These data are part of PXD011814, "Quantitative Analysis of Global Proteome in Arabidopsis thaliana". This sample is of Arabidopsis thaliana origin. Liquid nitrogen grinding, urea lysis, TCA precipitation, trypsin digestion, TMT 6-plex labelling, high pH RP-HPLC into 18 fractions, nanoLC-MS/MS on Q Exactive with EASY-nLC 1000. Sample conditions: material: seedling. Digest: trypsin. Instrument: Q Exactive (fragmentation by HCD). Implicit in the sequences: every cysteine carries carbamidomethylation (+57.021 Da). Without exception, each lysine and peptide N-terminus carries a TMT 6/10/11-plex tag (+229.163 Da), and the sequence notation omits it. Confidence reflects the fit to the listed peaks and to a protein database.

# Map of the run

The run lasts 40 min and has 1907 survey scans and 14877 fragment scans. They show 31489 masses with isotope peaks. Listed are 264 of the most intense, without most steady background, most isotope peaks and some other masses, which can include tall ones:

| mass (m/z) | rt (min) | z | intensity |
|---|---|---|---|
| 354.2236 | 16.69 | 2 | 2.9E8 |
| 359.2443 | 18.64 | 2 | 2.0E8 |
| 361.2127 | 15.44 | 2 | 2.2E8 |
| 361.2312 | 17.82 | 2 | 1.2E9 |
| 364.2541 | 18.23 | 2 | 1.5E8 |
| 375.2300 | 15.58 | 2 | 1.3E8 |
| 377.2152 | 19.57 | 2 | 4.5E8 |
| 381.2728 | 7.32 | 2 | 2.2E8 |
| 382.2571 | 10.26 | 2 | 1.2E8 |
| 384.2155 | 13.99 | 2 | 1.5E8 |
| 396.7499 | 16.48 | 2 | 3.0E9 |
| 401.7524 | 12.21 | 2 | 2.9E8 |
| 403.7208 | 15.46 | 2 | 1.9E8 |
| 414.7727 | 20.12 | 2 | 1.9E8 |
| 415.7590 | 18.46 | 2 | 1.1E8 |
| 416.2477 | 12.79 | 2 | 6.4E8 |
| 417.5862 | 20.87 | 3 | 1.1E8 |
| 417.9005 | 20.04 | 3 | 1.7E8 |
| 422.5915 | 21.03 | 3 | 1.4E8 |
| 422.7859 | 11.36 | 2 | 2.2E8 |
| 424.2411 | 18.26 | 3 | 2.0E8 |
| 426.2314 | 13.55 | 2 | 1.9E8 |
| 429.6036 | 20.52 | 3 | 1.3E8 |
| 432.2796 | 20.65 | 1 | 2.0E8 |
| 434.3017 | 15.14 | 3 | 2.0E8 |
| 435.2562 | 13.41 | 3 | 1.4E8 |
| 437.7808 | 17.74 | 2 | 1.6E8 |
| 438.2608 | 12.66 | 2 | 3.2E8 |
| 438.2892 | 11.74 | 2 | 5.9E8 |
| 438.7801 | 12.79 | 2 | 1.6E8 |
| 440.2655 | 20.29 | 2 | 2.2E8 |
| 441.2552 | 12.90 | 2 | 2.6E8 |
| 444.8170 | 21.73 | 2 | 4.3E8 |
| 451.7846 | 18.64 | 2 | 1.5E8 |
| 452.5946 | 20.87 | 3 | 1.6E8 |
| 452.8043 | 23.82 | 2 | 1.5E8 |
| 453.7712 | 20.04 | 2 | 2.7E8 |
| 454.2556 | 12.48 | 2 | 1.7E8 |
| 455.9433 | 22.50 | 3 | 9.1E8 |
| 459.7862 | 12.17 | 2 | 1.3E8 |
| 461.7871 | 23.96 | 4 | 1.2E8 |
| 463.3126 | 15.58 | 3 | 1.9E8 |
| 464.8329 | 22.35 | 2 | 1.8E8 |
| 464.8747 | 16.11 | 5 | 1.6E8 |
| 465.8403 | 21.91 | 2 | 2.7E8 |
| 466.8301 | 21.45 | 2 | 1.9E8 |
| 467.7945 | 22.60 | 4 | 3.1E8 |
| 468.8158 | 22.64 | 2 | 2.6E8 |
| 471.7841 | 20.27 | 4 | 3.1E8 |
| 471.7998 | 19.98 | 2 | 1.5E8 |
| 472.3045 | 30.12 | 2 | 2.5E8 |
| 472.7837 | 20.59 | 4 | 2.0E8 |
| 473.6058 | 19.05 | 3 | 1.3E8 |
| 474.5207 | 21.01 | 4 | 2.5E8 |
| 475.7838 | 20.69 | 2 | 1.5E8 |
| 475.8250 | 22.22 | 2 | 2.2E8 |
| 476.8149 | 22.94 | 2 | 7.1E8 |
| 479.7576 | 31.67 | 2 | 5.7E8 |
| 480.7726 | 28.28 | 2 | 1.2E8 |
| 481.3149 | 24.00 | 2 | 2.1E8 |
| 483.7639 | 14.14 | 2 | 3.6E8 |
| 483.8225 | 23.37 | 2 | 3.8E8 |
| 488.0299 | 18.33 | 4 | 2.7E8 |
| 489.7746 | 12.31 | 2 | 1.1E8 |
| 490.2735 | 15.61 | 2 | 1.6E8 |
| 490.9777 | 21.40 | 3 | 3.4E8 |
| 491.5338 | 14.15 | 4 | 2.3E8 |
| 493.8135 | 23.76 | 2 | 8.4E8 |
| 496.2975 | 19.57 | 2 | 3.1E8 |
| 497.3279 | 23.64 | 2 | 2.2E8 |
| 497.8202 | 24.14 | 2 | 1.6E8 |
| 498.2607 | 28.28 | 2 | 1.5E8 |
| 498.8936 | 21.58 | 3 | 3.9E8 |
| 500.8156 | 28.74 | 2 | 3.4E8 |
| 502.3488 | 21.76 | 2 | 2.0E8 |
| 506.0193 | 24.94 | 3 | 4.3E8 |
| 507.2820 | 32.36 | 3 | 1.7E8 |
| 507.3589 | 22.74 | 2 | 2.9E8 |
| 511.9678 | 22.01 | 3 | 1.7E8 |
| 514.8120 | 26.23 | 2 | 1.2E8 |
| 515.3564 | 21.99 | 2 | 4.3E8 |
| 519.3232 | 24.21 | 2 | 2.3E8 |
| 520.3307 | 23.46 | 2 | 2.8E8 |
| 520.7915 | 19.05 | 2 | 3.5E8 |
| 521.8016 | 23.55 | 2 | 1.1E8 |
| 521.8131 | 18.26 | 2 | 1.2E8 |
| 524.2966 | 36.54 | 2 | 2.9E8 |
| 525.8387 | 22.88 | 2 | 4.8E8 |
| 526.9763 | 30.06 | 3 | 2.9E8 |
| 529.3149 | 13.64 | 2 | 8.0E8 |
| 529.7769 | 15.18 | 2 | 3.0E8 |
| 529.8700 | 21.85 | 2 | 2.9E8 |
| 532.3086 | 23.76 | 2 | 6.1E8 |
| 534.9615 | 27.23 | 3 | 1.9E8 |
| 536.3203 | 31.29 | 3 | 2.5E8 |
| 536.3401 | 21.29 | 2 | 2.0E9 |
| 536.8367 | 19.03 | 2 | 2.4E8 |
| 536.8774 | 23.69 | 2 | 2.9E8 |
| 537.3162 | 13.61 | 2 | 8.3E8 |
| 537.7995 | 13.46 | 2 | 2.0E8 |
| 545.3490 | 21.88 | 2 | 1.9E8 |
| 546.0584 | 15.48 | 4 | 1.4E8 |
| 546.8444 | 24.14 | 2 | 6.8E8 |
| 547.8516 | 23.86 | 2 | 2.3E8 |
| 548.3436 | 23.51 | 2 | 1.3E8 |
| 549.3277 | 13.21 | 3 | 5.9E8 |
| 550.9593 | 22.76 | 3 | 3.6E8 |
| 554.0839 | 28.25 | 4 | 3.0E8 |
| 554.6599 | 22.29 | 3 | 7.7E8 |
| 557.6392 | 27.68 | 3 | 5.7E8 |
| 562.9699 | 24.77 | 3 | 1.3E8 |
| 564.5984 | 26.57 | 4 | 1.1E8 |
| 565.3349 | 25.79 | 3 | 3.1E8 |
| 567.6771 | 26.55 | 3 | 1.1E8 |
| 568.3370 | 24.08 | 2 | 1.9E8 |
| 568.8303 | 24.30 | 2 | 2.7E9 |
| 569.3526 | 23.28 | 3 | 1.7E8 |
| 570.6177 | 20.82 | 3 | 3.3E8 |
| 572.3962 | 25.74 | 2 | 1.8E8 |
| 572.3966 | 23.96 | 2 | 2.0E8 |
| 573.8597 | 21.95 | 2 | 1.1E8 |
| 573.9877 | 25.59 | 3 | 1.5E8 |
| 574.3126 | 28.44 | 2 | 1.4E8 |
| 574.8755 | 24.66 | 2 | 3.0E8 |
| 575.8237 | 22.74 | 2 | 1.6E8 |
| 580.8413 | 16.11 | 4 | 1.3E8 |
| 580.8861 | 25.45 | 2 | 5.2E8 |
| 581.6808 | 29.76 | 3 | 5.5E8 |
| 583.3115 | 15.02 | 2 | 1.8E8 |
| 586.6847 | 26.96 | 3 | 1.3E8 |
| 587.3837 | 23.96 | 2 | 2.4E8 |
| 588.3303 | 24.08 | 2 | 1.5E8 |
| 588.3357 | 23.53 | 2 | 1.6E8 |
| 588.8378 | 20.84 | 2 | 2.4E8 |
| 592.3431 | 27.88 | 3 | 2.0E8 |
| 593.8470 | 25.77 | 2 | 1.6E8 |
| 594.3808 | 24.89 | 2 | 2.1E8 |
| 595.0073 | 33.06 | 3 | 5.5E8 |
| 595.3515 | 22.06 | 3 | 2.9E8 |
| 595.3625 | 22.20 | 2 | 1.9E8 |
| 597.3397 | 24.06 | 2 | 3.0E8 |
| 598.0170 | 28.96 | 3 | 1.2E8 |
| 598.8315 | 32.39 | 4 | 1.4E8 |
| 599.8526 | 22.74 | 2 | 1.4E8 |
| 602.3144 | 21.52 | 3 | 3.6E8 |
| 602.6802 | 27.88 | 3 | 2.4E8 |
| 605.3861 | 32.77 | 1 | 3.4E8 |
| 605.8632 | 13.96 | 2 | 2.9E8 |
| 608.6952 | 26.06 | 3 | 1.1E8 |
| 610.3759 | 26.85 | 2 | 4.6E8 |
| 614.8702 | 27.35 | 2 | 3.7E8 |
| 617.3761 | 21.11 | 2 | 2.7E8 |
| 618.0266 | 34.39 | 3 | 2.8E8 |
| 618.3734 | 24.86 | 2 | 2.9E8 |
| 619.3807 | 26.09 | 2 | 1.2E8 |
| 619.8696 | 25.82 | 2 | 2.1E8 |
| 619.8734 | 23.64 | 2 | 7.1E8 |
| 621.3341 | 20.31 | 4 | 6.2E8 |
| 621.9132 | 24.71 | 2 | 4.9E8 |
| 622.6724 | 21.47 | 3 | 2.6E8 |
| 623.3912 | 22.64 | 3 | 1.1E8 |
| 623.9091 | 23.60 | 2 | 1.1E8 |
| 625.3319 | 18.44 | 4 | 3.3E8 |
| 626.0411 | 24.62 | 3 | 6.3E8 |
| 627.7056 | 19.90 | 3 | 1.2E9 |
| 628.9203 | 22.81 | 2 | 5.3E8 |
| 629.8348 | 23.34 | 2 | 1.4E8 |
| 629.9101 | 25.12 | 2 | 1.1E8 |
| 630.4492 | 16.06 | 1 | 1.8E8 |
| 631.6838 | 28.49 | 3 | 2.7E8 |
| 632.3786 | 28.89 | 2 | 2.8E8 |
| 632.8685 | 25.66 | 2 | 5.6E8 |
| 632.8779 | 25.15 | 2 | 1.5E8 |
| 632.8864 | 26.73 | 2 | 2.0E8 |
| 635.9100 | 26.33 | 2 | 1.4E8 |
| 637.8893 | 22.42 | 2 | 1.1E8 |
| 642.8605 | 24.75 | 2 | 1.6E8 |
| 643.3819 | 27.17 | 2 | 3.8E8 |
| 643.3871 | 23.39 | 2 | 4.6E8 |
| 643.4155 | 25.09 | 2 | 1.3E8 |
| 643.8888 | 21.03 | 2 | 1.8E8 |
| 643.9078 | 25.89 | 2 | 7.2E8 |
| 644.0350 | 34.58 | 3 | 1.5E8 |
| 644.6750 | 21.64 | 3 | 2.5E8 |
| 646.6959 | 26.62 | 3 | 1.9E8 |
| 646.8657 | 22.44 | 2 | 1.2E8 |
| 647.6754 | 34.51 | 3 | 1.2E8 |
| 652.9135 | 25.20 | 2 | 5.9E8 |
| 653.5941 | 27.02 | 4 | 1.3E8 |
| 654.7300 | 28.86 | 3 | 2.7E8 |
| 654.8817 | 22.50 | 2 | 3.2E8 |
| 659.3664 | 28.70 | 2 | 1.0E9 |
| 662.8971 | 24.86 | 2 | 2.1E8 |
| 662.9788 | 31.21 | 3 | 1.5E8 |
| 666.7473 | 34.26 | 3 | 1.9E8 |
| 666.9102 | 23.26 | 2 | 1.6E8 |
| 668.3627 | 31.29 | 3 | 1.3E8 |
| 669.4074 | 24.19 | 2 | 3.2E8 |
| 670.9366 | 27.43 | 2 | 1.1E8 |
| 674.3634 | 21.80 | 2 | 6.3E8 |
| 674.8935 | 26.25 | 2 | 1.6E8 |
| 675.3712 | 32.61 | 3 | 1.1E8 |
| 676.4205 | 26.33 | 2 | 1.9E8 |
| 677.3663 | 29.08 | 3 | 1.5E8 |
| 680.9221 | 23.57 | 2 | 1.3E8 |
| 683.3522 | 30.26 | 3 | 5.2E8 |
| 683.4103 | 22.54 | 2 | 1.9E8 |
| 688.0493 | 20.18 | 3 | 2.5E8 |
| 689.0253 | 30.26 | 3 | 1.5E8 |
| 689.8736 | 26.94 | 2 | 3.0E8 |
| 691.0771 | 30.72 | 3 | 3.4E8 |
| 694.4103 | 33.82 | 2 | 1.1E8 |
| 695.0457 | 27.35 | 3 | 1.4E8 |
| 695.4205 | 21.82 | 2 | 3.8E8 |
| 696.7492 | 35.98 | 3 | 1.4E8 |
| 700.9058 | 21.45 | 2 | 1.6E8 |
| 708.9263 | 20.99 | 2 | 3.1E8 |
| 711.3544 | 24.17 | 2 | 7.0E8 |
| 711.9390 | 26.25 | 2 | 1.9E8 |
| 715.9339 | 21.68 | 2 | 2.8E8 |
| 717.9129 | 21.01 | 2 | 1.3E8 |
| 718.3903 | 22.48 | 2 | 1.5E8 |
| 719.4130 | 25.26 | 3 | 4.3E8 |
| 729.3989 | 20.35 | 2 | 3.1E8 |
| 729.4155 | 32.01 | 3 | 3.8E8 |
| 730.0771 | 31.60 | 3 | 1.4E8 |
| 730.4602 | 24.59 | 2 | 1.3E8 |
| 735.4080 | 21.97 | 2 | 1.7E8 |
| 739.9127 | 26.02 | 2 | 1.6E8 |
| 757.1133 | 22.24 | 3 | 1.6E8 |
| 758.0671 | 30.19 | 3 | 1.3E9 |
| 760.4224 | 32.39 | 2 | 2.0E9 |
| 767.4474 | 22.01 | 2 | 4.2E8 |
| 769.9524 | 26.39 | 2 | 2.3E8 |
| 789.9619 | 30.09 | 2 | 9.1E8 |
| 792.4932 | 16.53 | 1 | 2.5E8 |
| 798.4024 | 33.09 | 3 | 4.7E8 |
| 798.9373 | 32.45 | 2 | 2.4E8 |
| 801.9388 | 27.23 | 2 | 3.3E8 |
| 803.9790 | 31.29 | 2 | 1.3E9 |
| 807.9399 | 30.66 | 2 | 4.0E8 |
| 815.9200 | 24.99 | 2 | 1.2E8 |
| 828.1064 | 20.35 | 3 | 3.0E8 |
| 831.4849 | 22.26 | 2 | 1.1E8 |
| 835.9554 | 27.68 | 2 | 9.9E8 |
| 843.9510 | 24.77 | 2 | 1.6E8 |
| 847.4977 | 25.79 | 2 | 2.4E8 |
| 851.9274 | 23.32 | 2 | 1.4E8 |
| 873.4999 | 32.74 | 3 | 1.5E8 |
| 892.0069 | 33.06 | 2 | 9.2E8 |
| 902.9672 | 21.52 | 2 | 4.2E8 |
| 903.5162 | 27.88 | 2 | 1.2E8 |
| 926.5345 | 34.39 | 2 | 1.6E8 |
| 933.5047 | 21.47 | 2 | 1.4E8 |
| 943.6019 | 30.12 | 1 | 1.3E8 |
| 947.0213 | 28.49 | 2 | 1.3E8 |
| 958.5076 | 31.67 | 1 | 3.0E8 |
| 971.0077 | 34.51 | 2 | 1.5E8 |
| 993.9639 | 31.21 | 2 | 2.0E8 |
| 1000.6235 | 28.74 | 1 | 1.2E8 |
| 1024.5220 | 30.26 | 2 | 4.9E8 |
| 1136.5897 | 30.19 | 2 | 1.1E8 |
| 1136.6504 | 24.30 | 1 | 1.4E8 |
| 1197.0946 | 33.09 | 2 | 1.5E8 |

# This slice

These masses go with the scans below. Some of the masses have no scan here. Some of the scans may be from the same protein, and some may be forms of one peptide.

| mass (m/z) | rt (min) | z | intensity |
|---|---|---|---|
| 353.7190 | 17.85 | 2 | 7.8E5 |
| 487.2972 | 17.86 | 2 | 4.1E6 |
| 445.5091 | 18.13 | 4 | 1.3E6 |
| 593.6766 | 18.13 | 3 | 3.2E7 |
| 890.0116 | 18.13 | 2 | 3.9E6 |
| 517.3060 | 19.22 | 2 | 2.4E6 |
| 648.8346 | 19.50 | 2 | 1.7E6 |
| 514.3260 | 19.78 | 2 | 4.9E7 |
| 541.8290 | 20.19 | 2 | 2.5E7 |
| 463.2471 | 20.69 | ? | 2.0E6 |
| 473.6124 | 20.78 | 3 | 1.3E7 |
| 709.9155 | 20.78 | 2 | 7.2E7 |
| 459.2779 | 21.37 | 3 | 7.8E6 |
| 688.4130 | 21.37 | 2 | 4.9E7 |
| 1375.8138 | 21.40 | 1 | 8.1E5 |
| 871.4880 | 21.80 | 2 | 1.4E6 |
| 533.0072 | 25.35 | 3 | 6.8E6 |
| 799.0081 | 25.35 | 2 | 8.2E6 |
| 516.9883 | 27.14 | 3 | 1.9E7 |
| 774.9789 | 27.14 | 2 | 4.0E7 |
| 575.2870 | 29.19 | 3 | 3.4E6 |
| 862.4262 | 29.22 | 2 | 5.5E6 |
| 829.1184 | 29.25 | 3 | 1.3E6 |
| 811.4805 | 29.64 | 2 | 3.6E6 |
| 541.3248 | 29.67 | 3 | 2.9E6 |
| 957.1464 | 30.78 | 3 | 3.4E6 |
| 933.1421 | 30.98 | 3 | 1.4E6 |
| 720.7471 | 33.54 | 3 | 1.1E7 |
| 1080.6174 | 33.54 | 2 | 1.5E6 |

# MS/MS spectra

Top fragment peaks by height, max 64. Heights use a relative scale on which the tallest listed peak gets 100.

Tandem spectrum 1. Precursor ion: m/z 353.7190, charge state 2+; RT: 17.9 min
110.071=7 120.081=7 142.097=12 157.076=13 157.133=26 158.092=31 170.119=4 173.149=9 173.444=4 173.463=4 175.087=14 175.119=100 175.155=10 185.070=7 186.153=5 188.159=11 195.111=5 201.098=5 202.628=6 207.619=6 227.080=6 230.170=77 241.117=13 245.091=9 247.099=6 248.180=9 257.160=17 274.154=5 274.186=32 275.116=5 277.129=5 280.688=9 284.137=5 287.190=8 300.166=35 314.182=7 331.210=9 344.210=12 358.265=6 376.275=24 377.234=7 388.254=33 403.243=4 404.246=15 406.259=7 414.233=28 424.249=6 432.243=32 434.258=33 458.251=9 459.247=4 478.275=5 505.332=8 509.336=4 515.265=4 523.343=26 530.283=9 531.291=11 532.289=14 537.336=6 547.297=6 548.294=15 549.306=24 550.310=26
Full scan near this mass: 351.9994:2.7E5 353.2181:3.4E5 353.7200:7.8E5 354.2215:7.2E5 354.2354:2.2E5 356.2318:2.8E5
Fragment ions: none
Peptide: unknown

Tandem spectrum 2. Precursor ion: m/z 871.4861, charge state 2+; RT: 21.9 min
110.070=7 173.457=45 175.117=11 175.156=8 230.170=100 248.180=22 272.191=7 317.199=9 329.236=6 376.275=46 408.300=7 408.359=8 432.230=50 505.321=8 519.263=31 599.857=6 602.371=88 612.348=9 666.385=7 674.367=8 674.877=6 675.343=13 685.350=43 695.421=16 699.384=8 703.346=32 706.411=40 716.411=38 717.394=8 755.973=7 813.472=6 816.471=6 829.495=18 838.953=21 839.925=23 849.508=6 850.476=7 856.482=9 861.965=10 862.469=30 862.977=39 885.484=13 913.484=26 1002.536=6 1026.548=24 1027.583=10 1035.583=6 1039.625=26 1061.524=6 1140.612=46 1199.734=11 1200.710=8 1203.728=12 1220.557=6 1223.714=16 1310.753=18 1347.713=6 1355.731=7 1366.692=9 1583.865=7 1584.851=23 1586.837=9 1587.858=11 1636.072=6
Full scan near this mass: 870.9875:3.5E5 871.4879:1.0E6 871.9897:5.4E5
Fragment ions:
376.275,y1
505.321,y2
602.371,y3
716.411,y4
829.495,y5
1039.625,y7
1223.714,y9
1310.753,y10
317.199,b1
432.230,b2
519.263,b3
703.346,b5
913.484,b7
1026.548,b8
1140.612,b9
1366.692,b11
699.384,y4-NH3
885.484,a7
862.469,prec-H2O++
862.977,prec-NH3++
230.170,tag ion
Peptide: SDSPSPILNPEK
Confidence: 99%
Competing matches: nothing close
From: Protease Do-like 2, chloroplastic (DEGP2, O82261)

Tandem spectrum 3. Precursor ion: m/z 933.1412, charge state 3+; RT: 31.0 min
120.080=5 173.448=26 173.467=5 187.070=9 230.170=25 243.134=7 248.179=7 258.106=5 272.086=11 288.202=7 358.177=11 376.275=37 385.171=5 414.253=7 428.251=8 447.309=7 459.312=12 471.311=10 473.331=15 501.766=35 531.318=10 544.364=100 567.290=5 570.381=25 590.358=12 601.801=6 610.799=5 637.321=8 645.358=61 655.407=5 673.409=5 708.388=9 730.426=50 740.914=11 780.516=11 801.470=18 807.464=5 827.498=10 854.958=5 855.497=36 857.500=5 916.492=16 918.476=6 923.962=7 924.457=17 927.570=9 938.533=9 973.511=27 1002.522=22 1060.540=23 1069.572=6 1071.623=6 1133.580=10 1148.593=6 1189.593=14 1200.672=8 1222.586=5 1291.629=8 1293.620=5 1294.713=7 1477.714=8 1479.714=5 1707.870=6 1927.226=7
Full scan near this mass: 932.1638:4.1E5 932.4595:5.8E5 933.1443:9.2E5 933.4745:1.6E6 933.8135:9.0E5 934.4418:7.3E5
Fragment ions:
376.275,y1
708.388,y4
807.464,y5
471.311,b2
570.381,b3
780.516,b5
927.570,b6
1071.623,b8
1200.672,b9
1148.593,y9-CH4SO
120.080,imm F
230.170,tag ion
Peptide: IQVPLFSGEEQQSGM[Oxidation]NVNSMK
Confidence: 70%
Competing matches: anything else, probability 30%
From: hypothetical protein (At1g21670, A0A178WNC1), if the peptide is right

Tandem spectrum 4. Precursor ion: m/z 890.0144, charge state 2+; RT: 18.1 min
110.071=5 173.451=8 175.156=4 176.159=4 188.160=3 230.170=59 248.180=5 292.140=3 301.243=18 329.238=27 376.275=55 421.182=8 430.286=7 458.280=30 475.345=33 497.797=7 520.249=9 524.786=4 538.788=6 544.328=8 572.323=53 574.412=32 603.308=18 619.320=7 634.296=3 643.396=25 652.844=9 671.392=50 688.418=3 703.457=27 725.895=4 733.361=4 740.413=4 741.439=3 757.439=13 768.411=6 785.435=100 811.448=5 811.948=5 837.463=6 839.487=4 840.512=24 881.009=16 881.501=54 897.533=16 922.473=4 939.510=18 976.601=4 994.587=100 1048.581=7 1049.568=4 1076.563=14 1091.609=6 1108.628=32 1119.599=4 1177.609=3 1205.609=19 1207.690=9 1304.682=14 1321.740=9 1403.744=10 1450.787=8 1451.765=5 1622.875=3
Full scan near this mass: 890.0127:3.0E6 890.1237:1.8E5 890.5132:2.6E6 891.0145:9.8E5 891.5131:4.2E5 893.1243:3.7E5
Fragment ions:
376.275,y1
475.345,y2
574.412,y3
703.457,y4
840.512,y5
897.533,y6
994.587,y7
497.797,y7++
1108.628,y8
1207.690,y9
1321.740,y10
1450.787,y11
725.895,y11++
329.238,b1
458.280,b2
572.323,b3
671.392,b4
785.435,b5
939.510,b7
1076.563,b8
538.788,b8++
1205.609,b9
603.308,b9++
1304.682,b10
652.844,b10++
1403.744,b11
1091.609,y8-NH3
768.411,b5-NH3
922.473,b7-NH3
301.243,a1
430.286,a2
544.328,a3
643.396,a4
757.439,a5
1177.609,a9
881.009,prec-H2O++
881.501,prec-NH3++
292.140,int. PGH
421.182,int. PGHE
520.249,int. PGHEV
619.320,int. PGHEVV
110.071,imm H
230.170,tag ion
Peptide: VENVNPGHEVVK
Confidence: 99%
Competing matches: nothing close
From: Probable sucrose-phosphatase 2 (SPP2, Q9SJ66)

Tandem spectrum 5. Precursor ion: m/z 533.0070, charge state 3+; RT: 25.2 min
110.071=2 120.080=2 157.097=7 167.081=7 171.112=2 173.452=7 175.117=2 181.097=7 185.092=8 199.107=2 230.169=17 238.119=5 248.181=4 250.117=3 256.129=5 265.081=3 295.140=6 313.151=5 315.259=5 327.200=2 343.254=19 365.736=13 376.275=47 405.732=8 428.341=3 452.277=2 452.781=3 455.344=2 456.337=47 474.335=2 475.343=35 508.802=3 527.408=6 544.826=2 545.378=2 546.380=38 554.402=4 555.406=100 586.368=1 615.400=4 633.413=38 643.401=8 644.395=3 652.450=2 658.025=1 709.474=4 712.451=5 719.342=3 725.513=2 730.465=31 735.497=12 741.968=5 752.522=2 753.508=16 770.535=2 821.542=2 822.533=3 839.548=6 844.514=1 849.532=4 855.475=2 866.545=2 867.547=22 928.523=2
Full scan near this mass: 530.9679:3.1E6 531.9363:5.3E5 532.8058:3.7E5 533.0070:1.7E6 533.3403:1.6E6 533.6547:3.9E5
Fragment ions:
376.275,y1
475.343,y2
546.380,y3
633.413,y4
730.465,y5
365.736,y5++
844.514,y6
343.254,b1
456.337,b2
555.406,b3
753.508,b5
867.547,b6
615.400,y4-H2O
712.451,y5-H2O
928.523,y7-NH3
735.497,b5-H2O
849.532,b6-H2O
315.259,a1
428.341,a2
527.408,a3
725.513,a5
839.548,a6
157.097,int. PS-CO
167.081,int. PS-H2O
171.112,int. AV
181.097,int. PT-H2O
185.092,int. PS
199.107,int. PT
238.119,int. PSA-H2O
256.129,int. PSA
295.140,int. PTN-H2O
313.151,int. PTN
230.169,tag ion
Peptide: IIVPTNPSAVK
Confidence: 99%
Competing matches: nothing close
From: Protein STRICTOSIDINE SYNTHASE-LIKE 12 (SSL12, P94111)

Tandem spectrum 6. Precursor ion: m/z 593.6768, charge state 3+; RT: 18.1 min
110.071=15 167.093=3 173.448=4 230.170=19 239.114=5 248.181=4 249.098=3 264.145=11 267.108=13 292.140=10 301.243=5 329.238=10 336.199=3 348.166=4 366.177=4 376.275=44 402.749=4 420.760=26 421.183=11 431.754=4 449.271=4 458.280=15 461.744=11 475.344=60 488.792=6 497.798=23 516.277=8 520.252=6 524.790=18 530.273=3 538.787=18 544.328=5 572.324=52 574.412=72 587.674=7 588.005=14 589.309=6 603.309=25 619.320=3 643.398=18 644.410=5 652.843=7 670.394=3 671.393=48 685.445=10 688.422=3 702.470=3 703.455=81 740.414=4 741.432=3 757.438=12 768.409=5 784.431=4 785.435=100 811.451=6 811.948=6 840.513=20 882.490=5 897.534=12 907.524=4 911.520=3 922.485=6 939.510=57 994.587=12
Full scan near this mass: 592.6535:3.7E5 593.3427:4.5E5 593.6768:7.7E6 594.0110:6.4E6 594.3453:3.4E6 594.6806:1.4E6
The same neutral mass as scan 4, in a different charge state and at about the same time. The peaks in common include that scan's y1, y2, y3, y4, y5, y6, y7 and y7++.
Fragment ions:
376.275,y1
475.344,y2
574.412,y3
703.455,y4
840.513,y5
420.760,y5++
897.534,y6
449.271,y6++
994.587,y7
497.798,y7++
329.238,b1
458.280,b2
572.324,b3
671.393,b4
785.435,b5
882.490,b6
939.510,b7
538.787,b8++
603.309,b9++
652.843,b10++
685.445,y4-H2O
488.792,y7-H2O++
768.409,b5-NH3
922.485,b7-NH3
530.273,b8-NH3++
301.243,a1
544.328,a3
643.398,a4
757.438,a5
911.520,a7
587.674,prec-H2O+++
588.005,prec-NH3+++
239.114,int. HE-CO
249.098,int. HE-H2O
267.108,int. HE
292.140,int. PGH
348.166,int. HEV-H2O
366.177,int. HEV
421.183,int. PGHE
520.252,int. PGHEV
619.320,int. PGHEVV
110.071,imm H
230.170,tag ion
Peptide: VENVNPGHEVVK
Confidence: 99%
Competing matches: nothing close
From: Probable sucrose-phosphatase 2 (SPP2, Q9SJ66)

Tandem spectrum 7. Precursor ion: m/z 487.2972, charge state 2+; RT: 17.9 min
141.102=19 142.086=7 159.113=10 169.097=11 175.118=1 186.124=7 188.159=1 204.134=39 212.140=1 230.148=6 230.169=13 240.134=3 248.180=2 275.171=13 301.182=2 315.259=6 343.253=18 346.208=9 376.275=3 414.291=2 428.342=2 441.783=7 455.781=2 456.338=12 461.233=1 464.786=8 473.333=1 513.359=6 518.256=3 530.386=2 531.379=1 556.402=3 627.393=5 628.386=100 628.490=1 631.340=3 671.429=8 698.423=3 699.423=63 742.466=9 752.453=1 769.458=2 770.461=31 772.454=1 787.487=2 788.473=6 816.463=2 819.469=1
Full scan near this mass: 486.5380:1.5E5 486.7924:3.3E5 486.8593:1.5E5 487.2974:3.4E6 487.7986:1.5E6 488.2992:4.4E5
Fragment ions: none
Peptide: none found

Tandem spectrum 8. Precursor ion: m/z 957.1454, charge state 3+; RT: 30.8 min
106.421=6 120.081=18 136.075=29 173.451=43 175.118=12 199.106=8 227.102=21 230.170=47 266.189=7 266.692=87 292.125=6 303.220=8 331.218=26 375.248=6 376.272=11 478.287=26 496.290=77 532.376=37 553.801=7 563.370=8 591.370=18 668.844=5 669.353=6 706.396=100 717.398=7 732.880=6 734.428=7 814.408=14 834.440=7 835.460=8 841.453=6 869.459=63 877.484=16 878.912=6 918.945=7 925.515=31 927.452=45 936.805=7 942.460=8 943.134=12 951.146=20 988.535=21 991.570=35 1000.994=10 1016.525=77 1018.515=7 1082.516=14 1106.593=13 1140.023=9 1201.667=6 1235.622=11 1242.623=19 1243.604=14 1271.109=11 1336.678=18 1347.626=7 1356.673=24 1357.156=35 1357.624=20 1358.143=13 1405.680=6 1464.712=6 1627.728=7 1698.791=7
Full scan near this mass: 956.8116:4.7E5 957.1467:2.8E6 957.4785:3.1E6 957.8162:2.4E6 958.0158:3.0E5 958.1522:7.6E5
Fragment ions:
175.118,y1
532.376,y2
266.692,y2++
734.428,y4
991.570,y7
496.290,y7++
1106.593,y8
553.801,y8++
1235.622,y9
1336.678,y10
668.844,y10++
732.880,y11++
814.408,y12++
927.452,y14++
1000.994,y15++
1082.516,y16++
1140.023,y17++
331.218,b1
478.287,b2
591.370,b3
706.396,b4
869.459,b5
1016.525,b6
1242.623,b8
1405.680,b9
717.398,y4-NH3
918.945,y14-NH3++
303.220,a1
563.370,a3
988.535,a6
951.146,prec-H2O+++
199.106,int. PE-CO
227.102,int. PE
120.081,imm F
136.075,imm Y
230.170,tag ion
Peptide: TFIDYFPEYQTEDGTVSDKR
Confidence: 99%
Competing matches: nothing close
From: Phytochromobilin:ferredoxin oxidoreductase, chloroplastic (HY2, Q9SR43)

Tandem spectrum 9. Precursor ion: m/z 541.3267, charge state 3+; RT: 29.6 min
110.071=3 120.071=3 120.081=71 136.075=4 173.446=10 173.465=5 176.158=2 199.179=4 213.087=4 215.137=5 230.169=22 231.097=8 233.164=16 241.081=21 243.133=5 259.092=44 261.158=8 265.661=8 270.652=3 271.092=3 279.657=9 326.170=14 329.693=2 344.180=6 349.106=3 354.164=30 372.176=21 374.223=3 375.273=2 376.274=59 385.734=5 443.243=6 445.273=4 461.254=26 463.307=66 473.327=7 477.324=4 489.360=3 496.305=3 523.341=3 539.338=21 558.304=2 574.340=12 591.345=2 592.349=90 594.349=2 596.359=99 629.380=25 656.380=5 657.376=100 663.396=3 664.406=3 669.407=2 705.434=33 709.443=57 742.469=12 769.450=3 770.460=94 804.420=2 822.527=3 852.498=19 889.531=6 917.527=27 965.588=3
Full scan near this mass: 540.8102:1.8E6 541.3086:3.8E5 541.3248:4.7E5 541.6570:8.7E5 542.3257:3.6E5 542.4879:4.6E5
Fragment ions:
376.274,y1
463.307,y2
592.349,y3
705.434,y4
852.498,y5
965.588,y6
374.223,b2
461.254,b3
558.304,b4
657.376,b5
770.460,b6
917.527,b7
574.340,y3-H2O
443.243,b3-H2O
629.380,a5
742.469,a6
889.531,a7
215.137,int. IE-CO
233.164,int. LF-CO
243.133,int. IE
261.158,int. LF
120.081,imm F
230.169,tag ion
Peptide: GSSPVLFIESK
Confidence: 90%
Competing matches: nothing close
From: Beta-galactosidase 10 (BGAL10, Q9FN08)

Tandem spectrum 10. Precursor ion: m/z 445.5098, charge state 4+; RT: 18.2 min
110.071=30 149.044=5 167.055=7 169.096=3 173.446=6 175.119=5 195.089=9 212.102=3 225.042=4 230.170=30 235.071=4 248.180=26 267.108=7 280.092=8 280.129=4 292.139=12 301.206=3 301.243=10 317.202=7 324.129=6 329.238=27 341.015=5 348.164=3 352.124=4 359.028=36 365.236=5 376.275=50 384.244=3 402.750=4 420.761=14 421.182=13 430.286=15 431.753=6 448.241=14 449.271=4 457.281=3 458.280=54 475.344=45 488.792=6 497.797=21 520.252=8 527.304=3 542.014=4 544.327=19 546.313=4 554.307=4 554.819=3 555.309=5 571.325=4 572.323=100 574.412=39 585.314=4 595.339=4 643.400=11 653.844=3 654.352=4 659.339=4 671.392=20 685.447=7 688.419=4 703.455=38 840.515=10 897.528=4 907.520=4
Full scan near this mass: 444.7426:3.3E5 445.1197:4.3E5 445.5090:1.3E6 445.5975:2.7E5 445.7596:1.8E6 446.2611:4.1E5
Same neutral mass as scan 6, in a different charge state and at about the same time. Shared peaks include scan 6's y2, y3, y4, y5, y5++, y6, y6++ and y7++.
Fragment ions:
376.275,y1
475.344,y2
574.412,y3
703.455,y4
840.515,y5
420.761,y5++
897.528,y6
449.271,y6++
497.797,y7++
554.819,y8++
329.238,b1
458.280,b2
572.323,b3
671.392,b4
685.447,y4-H2O
488.792,y7-H2O++
301.243,a1
430.286,a2
544.327,a3
643.400,a4
195.089,int. GH
212.102,int. NP
267.108,int. HE
292.139,int. PGH
324.129,int. GHE
421.182,int. PGHE
520.252,int. PGHEV
110.071,imm H
230.170,tag ion
Peptide: VENVNPGHEVVK
Confidence: 99%
Competing matches: nothing close
From: Probable sucrose-phosphatase 2 (SPP2, Q9SJ66)

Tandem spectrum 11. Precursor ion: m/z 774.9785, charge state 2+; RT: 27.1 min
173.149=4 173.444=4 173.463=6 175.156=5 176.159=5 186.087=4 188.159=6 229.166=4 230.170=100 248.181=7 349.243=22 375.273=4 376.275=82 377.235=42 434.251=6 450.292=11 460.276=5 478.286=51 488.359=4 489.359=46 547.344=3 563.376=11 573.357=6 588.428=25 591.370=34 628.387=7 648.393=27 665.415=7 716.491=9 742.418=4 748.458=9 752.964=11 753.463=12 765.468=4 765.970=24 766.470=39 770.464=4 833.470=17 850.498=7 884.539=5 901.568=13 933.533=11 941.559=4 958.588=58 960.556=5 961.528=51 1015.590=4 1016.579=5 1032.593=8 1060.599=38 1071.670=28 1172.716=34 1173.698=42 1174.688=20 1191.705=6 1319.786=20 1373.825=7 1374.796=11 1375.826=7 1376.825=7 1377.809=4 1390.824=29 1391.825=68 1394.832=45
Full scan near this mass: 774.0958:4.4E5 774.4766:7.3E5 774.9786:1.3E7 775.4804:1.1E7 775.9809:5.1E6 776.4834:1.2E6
Fragment ions:
376.275,y1
489.359,y2
588.428,y3
716.491,y4
901.568,y6
958.588,y7
1071.670,y8
1172.716,y9
377.235,b1
478.286,b2
591.370,b3
648.393,b4
833.470,b6
961.528,b7
1060.599,b8
884.539,y6-NH3
941.559,y7-NH3
460.276,b2-H2O
573.357,b3-H2O
349.243,a1
450.292,a2
563.376,a3
933.533,a7
765.970,prec-H2O++
766.470,prec-NH3++
186.087,int. GQ
230.170,tag ion
Peptide: FTLGQGQVIK
Confidence: 99%
Competing matches: nothing close
From: Peptidyl-prolyl cis-trans isomerase FKBP62 (FKBP62, Q38931)

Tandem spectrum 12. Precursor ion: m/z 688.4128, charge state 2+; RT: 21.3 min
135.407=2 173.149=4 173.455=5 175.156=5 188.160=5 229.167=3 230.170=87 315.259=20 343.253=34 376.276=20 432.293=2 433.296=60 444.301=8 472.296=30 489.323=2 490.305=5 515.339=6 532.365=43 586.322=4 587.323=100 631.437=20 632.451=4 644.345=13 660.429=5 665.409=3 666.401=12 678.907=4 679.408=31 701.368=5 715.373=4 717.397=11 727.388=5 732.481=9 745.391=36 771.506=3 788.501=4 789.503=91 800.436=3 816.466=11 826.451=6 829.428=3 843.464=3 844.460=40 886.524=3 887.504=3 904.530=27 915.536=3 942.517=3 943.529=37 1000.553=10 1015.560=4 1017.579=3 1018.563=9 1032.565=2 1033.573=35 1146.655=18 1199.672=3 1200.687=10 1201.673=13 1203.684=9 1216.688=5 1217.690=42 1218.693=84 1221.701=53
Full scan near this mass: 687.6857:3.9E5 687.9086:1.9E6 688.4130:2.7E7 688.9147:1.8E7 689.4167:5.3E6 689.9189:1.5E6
Fragment ions:
376.276,y1
433.296,y2
532.365,y3
631.437,y4
732.481,y5
789.503,y6
904.530,y7
1033.573,y8
343.253,b1
472.296,b2
587.323,b3
644.345,b4
745.391,b5
844.460,b6
943.529,b7
1000.553,b8
515.339,y3-NH3
886.524,y7-H2O
887.504,y7-NH3
1015.560,y8-H2O
727.388,b5-H2O
826.451,b6-H2O
315.259,a1
444.301,a2
717.397,a5
816.466,a6
915.536,a7
679.408,prec-H2O++
230.170,tag ion
Peptide: LEDGTVVGK
Confidence: 99%
Competing matches: nothing close
From: Peptidyl-prolyl cis-trans isomerase FKBP62 (FKBP62, Q38931)

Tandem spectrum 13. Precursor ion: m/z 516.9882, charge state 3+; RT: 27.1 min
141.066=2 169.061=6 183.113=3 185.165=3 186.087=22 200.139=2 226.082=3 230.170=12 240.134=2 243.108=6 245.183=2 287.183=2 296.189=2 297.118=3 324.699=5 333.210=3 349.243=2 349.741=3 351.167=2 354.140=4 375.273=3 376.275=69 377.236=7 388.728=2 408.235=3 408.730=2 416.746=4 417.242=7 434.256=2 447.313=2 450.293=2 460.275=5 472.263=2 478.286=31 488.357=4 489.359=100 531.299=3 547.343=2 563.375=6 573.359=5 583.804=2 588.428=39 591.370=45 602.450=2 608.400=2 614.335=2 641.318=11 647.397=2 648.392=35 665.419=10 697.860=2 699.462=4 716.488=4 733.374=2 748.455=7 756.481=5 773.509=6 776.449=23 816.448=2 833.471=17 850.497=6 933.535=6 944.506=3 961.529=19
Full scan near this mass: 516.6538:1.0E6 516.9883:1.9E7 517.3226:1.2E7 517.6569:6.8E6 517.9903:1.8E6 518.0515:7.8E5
Same neutral mass as scan 11, in a different charge state and at about the same time. The peaks in common include scan 11's b3, b4, b6, b7, y1, y2, y3 and y4.
Fragment ions:
376.275,y1
489.359,y2
245.183,y2++
588.428,y3
716.488,y4
773.509,y5
377.236,b1
478.286,b2
591.370,b3
648.392,b4
776.449,b5
833.471,b6
961.529,b7
699.462,y4-NH3
756.481,y5-NH3
460.275,b2-H2O
573.359,b3-H2O
816.448,b6-NH3
944.506,b7-NH3
349.243,a1
450.293,a2
563.375,a3
748.455,a5
933.535,a7
186.087,int. GQ
243.108,int. GQG
230.170,tag ion
Peptide: FTLGQGQVIK
Confidence: 99%
Competing matches: nothing close
From: Peptidyl-prolyl cis-trans isomerase FKBP62 (FKBP62, Q38931)

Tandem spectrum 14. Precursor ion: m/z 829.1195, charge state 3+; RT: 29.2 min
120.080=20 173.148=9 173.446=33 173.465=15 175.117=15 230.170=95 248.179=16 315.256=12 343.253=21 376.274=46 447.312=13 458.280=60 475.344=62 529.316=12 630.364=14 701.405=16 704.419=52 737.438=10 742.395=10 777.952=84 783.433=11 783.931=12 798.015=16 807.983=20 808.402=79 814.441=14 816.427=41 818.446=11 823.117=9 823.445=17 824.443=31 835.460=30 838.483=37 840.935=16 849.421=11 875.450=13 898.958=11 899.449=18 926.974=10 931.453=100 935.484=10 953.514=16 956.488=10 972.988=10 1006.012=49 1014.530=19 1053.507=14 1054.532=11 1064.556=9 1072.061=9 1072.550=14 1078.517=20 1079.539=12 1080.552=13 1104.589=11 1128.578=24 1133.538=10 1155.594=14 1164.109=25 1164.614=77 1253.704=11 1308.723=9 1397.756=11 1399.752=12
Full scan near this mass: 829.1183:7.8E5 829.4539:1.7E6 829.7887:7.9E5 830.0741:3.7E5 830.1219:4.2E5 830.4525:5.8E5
Fragment ions:
376.274,y1
475.344,y2
737.438,y4
838.483,y5
953.514,y6
704.419,y8++
777.952,y9++
835.460,y10++
1014.530,y14++
1072.061,y15++
343.253,b1
458.280,b2
529.316,b3
630.364,b4
701.405,b5
816.427,b6
931.453,b7
1078.517,b8
824.443,b11++
1006.012,b14++
315.256,a1
823.117,prec-H2O+++
823.445,prec-NH3+++
120.080,imm F
230.170,tag ion
Peptide: LDATAN[Deamidated]DFPKDTFDVK
Confidence: 99%
Competing matches: nothing close
From: Protein disulfide isomerase-like 1-1 (PDIL1-1, Q9XI01)

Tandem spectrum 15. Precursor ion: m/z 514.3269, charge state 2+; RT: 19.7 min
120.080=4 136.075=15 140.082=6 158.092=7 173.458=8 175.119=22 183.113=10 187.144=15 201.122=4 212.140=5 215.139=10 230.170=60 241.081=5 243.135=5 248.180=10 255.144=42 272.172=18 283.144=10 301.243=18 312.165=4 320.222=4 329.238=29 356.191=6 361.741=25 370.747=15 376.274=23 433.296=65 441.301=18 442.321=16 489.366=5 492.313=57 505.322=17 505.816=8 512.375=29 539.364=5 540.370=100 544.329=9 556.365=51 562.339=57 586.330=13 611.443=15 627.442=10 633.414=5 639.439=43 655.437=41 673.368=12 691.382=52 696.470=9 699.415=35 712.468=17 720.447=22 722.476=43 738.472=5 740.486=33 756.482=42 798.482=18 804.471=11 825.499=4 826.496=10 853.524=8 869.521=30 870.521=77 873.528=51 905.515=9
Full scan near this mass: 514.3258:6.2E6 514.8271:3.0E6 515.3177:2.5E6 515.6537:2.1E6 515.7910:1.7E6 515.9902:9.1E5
Fragment ions:
175.119,y1
272.172,y2
586.330,y5
699.415,y6
329.238,b1
442.321,b2
556.365,b3
655.437,b4
756.482,b5
158.092,y1-NH3
255.144,y2-NH3
356.191,y3-NH3
738.472,b5-H2O
301.243,a1
627.442,a4
505.322,prec-H2O++
505.816,prec-NH3++
230.170,tag ion
Peptide: VINVTPR
Confidence: 99%
Competing matches: nothing close
From: Dihydropyrimidine dehydrogenase (NADP(+)), chloroplastic (PYD1, Q9LVI9)

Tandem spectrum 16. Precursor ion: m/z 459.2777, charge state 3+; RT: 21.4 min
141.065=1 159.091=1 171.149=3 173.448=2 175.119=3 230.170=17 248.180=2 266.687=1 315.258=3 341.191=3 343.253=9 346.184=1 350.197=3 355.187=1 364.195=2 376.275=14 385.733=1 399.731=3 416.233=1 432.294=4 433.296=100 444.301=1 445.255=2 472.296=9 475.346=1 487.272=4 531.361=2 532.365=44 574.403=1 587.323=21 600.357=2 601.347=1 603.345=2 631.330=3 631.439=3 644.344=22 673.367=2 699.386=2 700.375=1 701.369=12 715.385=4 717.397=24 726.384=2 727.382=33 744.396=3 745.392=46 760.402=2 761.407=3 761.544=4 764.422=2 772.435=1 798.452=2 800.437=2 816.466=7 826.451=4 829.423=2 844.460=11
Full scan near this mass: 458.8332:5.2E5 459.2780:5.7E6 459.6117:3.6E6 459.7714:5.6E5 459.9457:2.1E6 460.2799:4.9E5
The same neutral mass as scan 12, at another charge and at about the same time. The peaks in common include scan 12's b3, b4, b5, b6, y1, y2, y3 and y4.
Fragment ions:
376.275,y1
433.296,y2
532.365,y3
266.687,y3++
631.439,y4
343.253,b1
472.296,b2
587.323,b3
644.344,b4
745.392,b5
844.460,b6
727.382,b5-H2O
826.451,b6-H2O
315.258,a1
444.301,a2
717.397,a5
816.466,a6
230.170,tag ion
Peptide: LEDGTVVGK
Confidence: 99%
Competing matches: nothing close
From: Peptidyl-prolyl cis-trans isomerase FKBP62 (FKBP62, Q38931)

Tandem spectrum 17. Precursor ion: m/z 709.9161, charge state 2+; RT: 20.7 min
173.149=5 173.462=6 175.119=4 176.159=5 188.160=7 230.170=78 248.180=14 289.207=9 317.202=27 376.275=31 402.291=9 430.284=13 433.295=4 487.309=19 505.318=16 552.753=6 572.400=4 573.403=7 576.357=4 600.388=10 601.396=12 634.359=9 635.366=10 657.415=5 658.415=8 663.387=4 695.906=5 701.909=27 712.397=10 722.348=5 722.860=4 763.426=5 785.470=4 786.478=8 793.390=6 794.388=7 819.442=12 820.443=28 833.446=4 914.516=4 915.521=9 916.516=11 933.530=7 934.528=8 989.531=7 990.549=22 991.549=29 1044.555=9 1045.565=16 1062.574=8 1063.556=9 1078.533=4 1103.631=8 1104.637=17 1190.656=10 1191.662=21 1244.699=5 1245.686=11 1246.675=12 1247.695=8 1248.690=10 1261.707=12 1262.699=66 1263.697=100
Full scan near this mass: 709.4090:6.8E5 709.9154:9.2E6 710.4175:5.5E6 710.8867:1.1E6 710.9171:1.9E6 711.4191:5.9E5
Fragment ions:
376.275,y1
505.318,y2
634.359,y3
819.442,y5
989.531,y7
317.202,b1
430.284,b2
487.309,b3
600.388,b4
657.415,b5
785.470,b6
914.516,b7
289.207,a1
402.291,a2
572.400,a4
230.170,tag ion
Peptide: SLGLGQEEK
Confidence: 99%
Competing matches: nothing close
From: hypothetical protein (AT9943_LOCUS2847, A0A7G2DZ50)

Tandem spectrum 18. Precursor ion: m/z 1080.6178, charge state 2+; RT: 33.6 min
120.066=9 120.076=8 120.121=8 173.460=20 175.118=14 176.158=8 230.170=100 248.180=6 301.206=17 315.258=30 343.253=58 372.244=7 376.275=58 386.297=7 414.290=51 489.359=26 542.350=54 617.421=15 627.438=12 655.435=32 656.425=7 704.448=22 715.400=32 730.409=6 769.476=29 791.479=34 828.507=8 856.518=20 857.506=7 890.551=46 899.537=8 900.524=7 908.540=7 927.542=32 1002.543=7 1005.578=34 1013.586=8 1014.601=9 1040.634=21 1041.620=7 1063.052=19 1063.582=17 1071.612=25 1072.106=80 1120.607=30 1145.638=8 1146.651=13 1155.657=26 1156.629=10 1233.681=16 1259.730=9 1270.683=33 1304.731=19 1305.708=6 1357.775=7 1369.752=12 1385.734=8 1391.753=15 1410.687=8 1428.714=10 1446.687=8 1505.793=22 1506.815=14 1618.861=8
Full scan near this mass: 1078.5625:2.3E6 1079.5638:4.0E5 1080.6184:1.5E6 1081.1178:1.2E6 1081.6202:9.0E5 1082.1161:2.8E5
Fragment ions:
376.275,y1
489.359,y2
617.421,y3
704.448,y4
791.479,y5
890.551,y6
1005.578,y7
1120.607,y8
1233.681,y9
1304.731,y10
1391.753,y11
1505.793,y12
1618.861,y13
343.253,b1
414.290,b2
542.350,b3
655.435,b4
769.476,b5
856.518,b6
927.542,b7
1040.634,b8
1155.657,b9
1270.683,b10
1369.752,b11
315.258,a1
386.297,a2
627.438,a4
1071.612,prec-H2O++
1072.106,prec-NH3++
230.170,tag ion
Peptide: IAQLNSAIDDVSSQLK
Confidence: 99%
Competing matches: nothing close
From: hypothetical protein (AT9943_LOCUS3095, A0A7G2DYR0)

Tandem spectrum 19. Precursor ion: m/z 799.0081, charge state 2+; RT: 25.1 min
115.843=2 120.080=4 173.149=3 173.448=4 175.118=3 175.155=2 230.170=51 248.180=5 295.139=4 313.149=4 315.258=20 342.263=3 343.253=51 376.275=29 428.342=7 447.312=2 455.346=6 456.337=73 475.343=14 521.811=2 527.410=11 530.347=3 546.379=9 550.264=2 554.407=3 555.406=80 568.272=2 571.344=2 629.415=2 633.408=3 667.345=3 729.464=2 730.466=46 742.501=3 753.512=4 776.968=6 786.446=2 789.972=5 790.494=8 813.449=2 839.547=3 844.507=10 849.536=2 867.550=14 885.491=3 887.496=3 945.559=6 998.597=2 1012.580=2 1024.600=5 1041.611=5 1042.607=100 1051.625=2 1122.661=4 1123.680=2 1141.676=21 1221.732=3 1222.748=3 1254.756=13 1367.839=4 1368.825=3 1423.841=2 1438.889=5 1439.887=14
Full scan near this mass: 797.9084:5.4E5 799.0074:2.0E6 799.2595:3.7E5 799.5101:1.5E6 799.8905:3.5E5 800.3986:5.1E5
The same neutral mass as scan 5, in a different charge state and at about the same time. Recurring here: that scan's b5, b6, y1, y2, y3, y4, y5 and y6.
Fragment ions:
376.275,y1
475.343,y2
546.379,y3
633.408,y4
730.466,y5
844.507,y6
945.559,y7
1042.607,y8
521.811,y8++
1141.676,y9
571.344,y9++
1254.756,y10
343.253,b1
456.337,b2
555.406,b3
753.512,b5
867.550,b6
1051.625,b8
1122.661,b9
1221.732,b10
1024.600,y8-H2O
849.536,b6-H2O
315.258,a1
428.342,a2
527.410,a3
790.494,prec-NH3++
295.139,int. PTN-H2O
313.149,int. PTN
568.272,int. PTNPSA
230.170,tag ion
Peptide: IIVPTNPSAVK
Confidence: 99%
Competing matches: nothing close
From: Protein STRICTOSIDINE SYNTHASE-LIKE 12 (SSL12, P94111)

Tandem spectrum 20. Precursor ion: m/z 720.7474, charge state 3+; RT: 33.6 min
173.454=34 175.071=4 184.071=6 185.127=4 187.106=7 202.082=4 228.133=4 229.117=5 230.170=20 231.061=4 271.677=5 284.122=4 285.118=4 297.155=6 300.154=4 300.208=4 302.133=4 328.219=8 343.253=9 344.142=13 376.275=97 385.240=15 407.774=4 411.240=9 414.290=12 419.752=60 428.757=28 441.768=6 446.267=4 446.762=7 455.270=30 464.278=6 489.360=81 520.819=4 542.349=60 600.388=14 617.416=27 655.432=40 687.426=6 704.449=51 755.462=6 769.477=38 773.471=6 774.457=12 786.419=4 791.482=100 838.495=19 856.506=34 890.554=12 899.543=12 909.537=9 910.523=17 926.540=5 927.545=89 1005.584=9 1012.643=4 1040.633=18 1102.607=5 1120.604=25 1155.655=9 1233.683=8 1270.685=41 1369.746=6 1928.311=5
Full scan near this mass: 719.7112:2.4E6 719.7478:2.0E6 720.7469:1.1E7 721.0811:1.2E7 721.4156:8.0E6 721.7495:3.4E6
Same neutral mass as scan 18, in a different charge state and at about the same time. Shared peaks include that scan's y2, y3, y4, y5, y6, y7, y8 and y9.
Fragment ions:
376.275,y1
489.360,y2
617.416,y3
704.449,y4
791.482,y5
890.554,y6
1005.584,y7
1120.604,y8
1233.683,y9
343.253,b1
414.290,b2
542.349,b3
655.432,b4
769.477,b5
856.506,b6
927.545,b7
1040.633,b8
1155.655,b9
1270.685,b10
1369.746,b11
600.388,y3-NH3
687.426,y4-NH3
773.471,y5-H2O
774.457,y5-NH3
838.495,b6-H2O
909.537,b7-H2O
910.523,b7-NH3
175.071,int. SS
184.071,int. NS-H2O
185.127,int. AI
187.106,int. VS
202.082,int. NS
228.133,int. LN
229.117,int. ID
231.061,int. DD
284.122,int. DVS-H2O
300.154,int. AID
302.133,int. DVS
230.170,tag ion
Peptide: IAQLNSAIDDVSSQLK
Confidence: 99%
Competing matches: nothing close
From: hypothetical protein (AT9943_LOCUS3095, A0A7G2DYR0)

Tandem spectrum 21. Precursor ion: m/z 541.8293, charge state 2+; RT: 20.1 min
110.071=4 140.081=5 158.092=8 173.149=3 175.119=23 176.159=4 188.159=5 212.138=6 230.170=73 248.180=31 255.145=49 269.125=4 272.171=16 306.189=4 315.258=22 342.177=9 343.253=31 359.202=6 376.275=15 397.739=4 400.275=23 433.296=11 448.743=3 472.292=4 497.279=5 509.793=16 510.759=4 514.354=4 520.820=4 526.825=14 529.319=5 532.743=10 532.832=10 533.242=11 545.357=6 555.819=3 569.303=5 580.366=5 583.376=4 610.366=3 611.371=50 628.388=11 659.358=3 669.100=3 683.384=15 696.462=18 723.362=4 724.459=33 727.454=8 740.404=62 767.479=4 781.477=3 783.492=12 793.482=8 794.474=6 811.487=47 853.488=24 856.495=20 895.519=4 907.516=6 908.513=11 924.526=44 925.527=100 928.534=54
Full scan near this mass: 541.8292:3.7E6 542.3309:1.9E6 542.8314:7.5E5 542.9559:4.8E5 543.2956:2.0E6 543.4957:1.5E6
Fragment ions:
175.119,y1
272.171,y2
359.202,y3
472.292,y4
683.384,y6
740.404,y7
343.253,b1
400.275,b2
611.371,b4
724.459,b5
811.487,b6
158.092,y1-NH3
255.145,y2-NH3
342.177,y3-NH3
569.303,y5-NH3
793.482,b6-H2O
315.258,a1
583.376,a4
696.462,a5
783.492,a6
269.125,int. GPN
230.170,tag ion
Peptide: LGPNLSPR
Confidence: 99%
Competing matches: nothing close
From: Probable sucrose-phosphatase 2 (SPP2, Q9SJ66) (or a close relative)

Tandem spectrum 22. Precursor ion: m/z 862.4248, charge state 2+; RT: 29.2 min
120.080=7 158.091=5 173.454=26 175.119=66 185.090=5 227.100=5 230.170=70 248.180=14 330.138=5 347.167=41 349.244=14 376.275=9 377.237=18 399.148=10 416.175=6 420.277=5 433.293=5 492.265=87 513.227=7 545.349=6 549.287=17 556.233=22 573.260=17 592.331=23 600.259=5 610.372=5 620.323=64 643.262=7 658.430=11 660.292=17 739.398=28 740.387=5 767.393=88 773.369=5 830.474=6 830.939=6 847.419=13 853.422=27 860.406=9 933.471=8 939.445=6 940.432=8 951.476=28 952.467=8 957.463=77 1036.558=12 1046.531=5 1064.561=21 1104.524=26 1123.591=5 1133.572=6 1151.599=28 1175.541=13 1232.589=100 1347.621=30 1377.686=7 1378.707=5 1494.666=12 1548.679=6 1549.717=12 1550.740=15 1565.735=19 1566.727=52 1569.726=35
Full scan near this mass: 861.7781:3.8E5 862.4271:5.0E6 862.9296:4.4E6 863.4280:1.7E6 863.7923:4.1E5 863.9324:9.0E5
Fragment ions:
175.119,y1
347.167,y3
573.260,y5
660.292,y6
860.406,y8
957.463,y9
1104.524,y10
1232.589,y12
1347.621,y13
377.237,b1
492.265,b2
549.287,b3
620.323,b4
767.393,b5
951.476,b7
1064.561,b8
1151.599,b9
1377.686,b11
158.091,y1-NH3
330.138,y3-NH3
556.233,y5-NH3
643.262,y6-NH3
939.445,y9-H2O
940.432,y9-NH3
933.471,b7-H2O
1133.572,b9-H2O
349.244,a1
592.331,a4
739.398,a5
1036.558,a8
1123.591,a9
853.422,prec-H2O++
185.090,int. PS
227.100,int. PE
399.148,int. PEGD
120.080,imm F
230.170,tag ion
Peptide: FDGAFPSISPEGDR
Confidence: 99%
Competing matches: nothing close
From: hypothetical protein (At1g21670, A0A178WNC1)

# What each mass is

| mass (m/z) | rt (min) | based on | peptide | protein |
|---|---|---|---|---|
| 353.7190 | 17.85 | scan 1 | unassigned | - |
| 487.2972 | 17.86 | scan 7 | unassigned | - |
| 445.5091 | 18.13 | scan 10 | VENVNPGHEVVK | SPP2 |
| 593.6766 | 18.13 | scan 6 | VENVNPGHEVVK | SPP2 |
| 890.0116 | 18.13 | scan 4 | VENVNPGHEVVK | SPP2 |
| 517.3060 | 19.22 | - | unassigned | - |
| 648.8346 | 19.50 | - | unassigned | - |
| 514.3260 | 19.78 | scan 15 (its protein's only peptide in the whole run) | VINVTPR | PYD1 (rests on one peptide) |
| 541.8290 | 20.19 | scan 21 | LGPNLSPR | SPP2 (or a close relative) |
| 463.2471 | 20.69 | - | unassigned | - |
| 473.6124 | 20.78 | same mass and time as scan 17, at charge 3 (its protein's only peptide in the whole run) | SLGLGQEEK | hypothetical protein (A0A7G2DZ50) (rests on one peptide) |
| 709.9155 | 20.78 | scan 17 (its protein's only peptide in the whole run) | SLGLGQEEK | hypothetical protein (A0A7G2DZ50) (rests on one peptide) |
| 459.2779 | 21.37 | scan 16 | LEDGTVVGK | FKBP62 |
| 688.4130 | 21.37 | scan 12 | LEDGTVVGK | FKBP62 |
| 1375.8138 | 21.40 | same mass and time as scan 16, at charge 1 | LEDGTVVGK | FKBP62 |
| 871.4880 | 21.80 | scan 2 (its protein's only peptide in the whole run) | SDSPSPILNPEK | DEGP2 (rests on one peptide) |
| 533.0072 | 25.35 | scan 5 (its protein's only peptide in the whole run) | IIVPTNPSAVK | SSL12 (rests on one peptide) |
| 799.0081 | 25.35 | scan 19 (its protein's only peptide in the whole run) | IIVPTNPSAVK | SSL12 (rests on one peptide) |
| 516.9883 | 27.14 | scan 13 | FTLGQGQVIK | FKBP62 |
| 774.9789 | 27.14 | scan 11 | FTLGQGQVIK | FKBP62 |
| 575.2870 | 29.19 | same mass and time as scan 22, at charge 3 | FDGAFPSISPEGDR | hypothetical protein (A0A178WNC1) |
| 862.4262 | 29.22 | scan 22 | FDGAFPSISPEGDR | hypothetical protein (A0A178WNC1) |
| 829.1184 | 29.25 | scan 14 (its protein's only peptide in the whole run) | LDATAN[Deamidated]DFPKDTFDVK | PDIL1-1 (rests on one peptide) |
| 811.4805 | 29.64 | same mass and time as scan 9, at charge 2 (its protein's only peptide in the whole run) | GSSPVLFIESK | BGAL10 (rests on one peptide) |
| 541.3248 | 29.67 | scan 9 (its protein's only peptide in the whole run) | GSSPVLFIESK | BGAL10 (rests on one peptide) |
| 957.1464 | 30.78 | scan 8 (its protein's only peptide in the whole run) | TFIDYFPEYQTEDGTVSDKR | HY2 (rests on one peptide) |
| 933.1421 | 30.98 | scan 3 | IQVPLFSGEEQQSGM[Oxidation]NVNSMK (uncertain) | hypothetical protein (A0A178WNC1), if the peptide is right |
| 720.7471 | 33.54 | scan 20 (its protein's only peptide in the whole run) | IAQLNSAIDDVSSQLK | hypothetical protein (A0A7G2DYR0) (rests on one peptide) |
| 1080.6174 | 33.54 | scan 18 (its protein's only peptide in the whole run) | IAQLNSAIDDVSSQLK | hypothetical protein (A0A7G2DYR0) (rests on one peptide) |

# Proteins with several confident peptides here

- Scans 4, 6, 10 and 21: 2 peptides of Probable sucrose-phosphatase 2 (SPP2, Q9SJ66). These scans cover residues 261-268 and 278-289 of its 422 residues. 1 of the peptides could also come from a close relative.
- Scans 11, 12, 13 and 16: 2 peptides of Peptidyl-prolyl cis-trans isomerase FKBP62 (FKBP62, Q38931). These scans cover residues 86-95 and 184-192 of its 551 residues.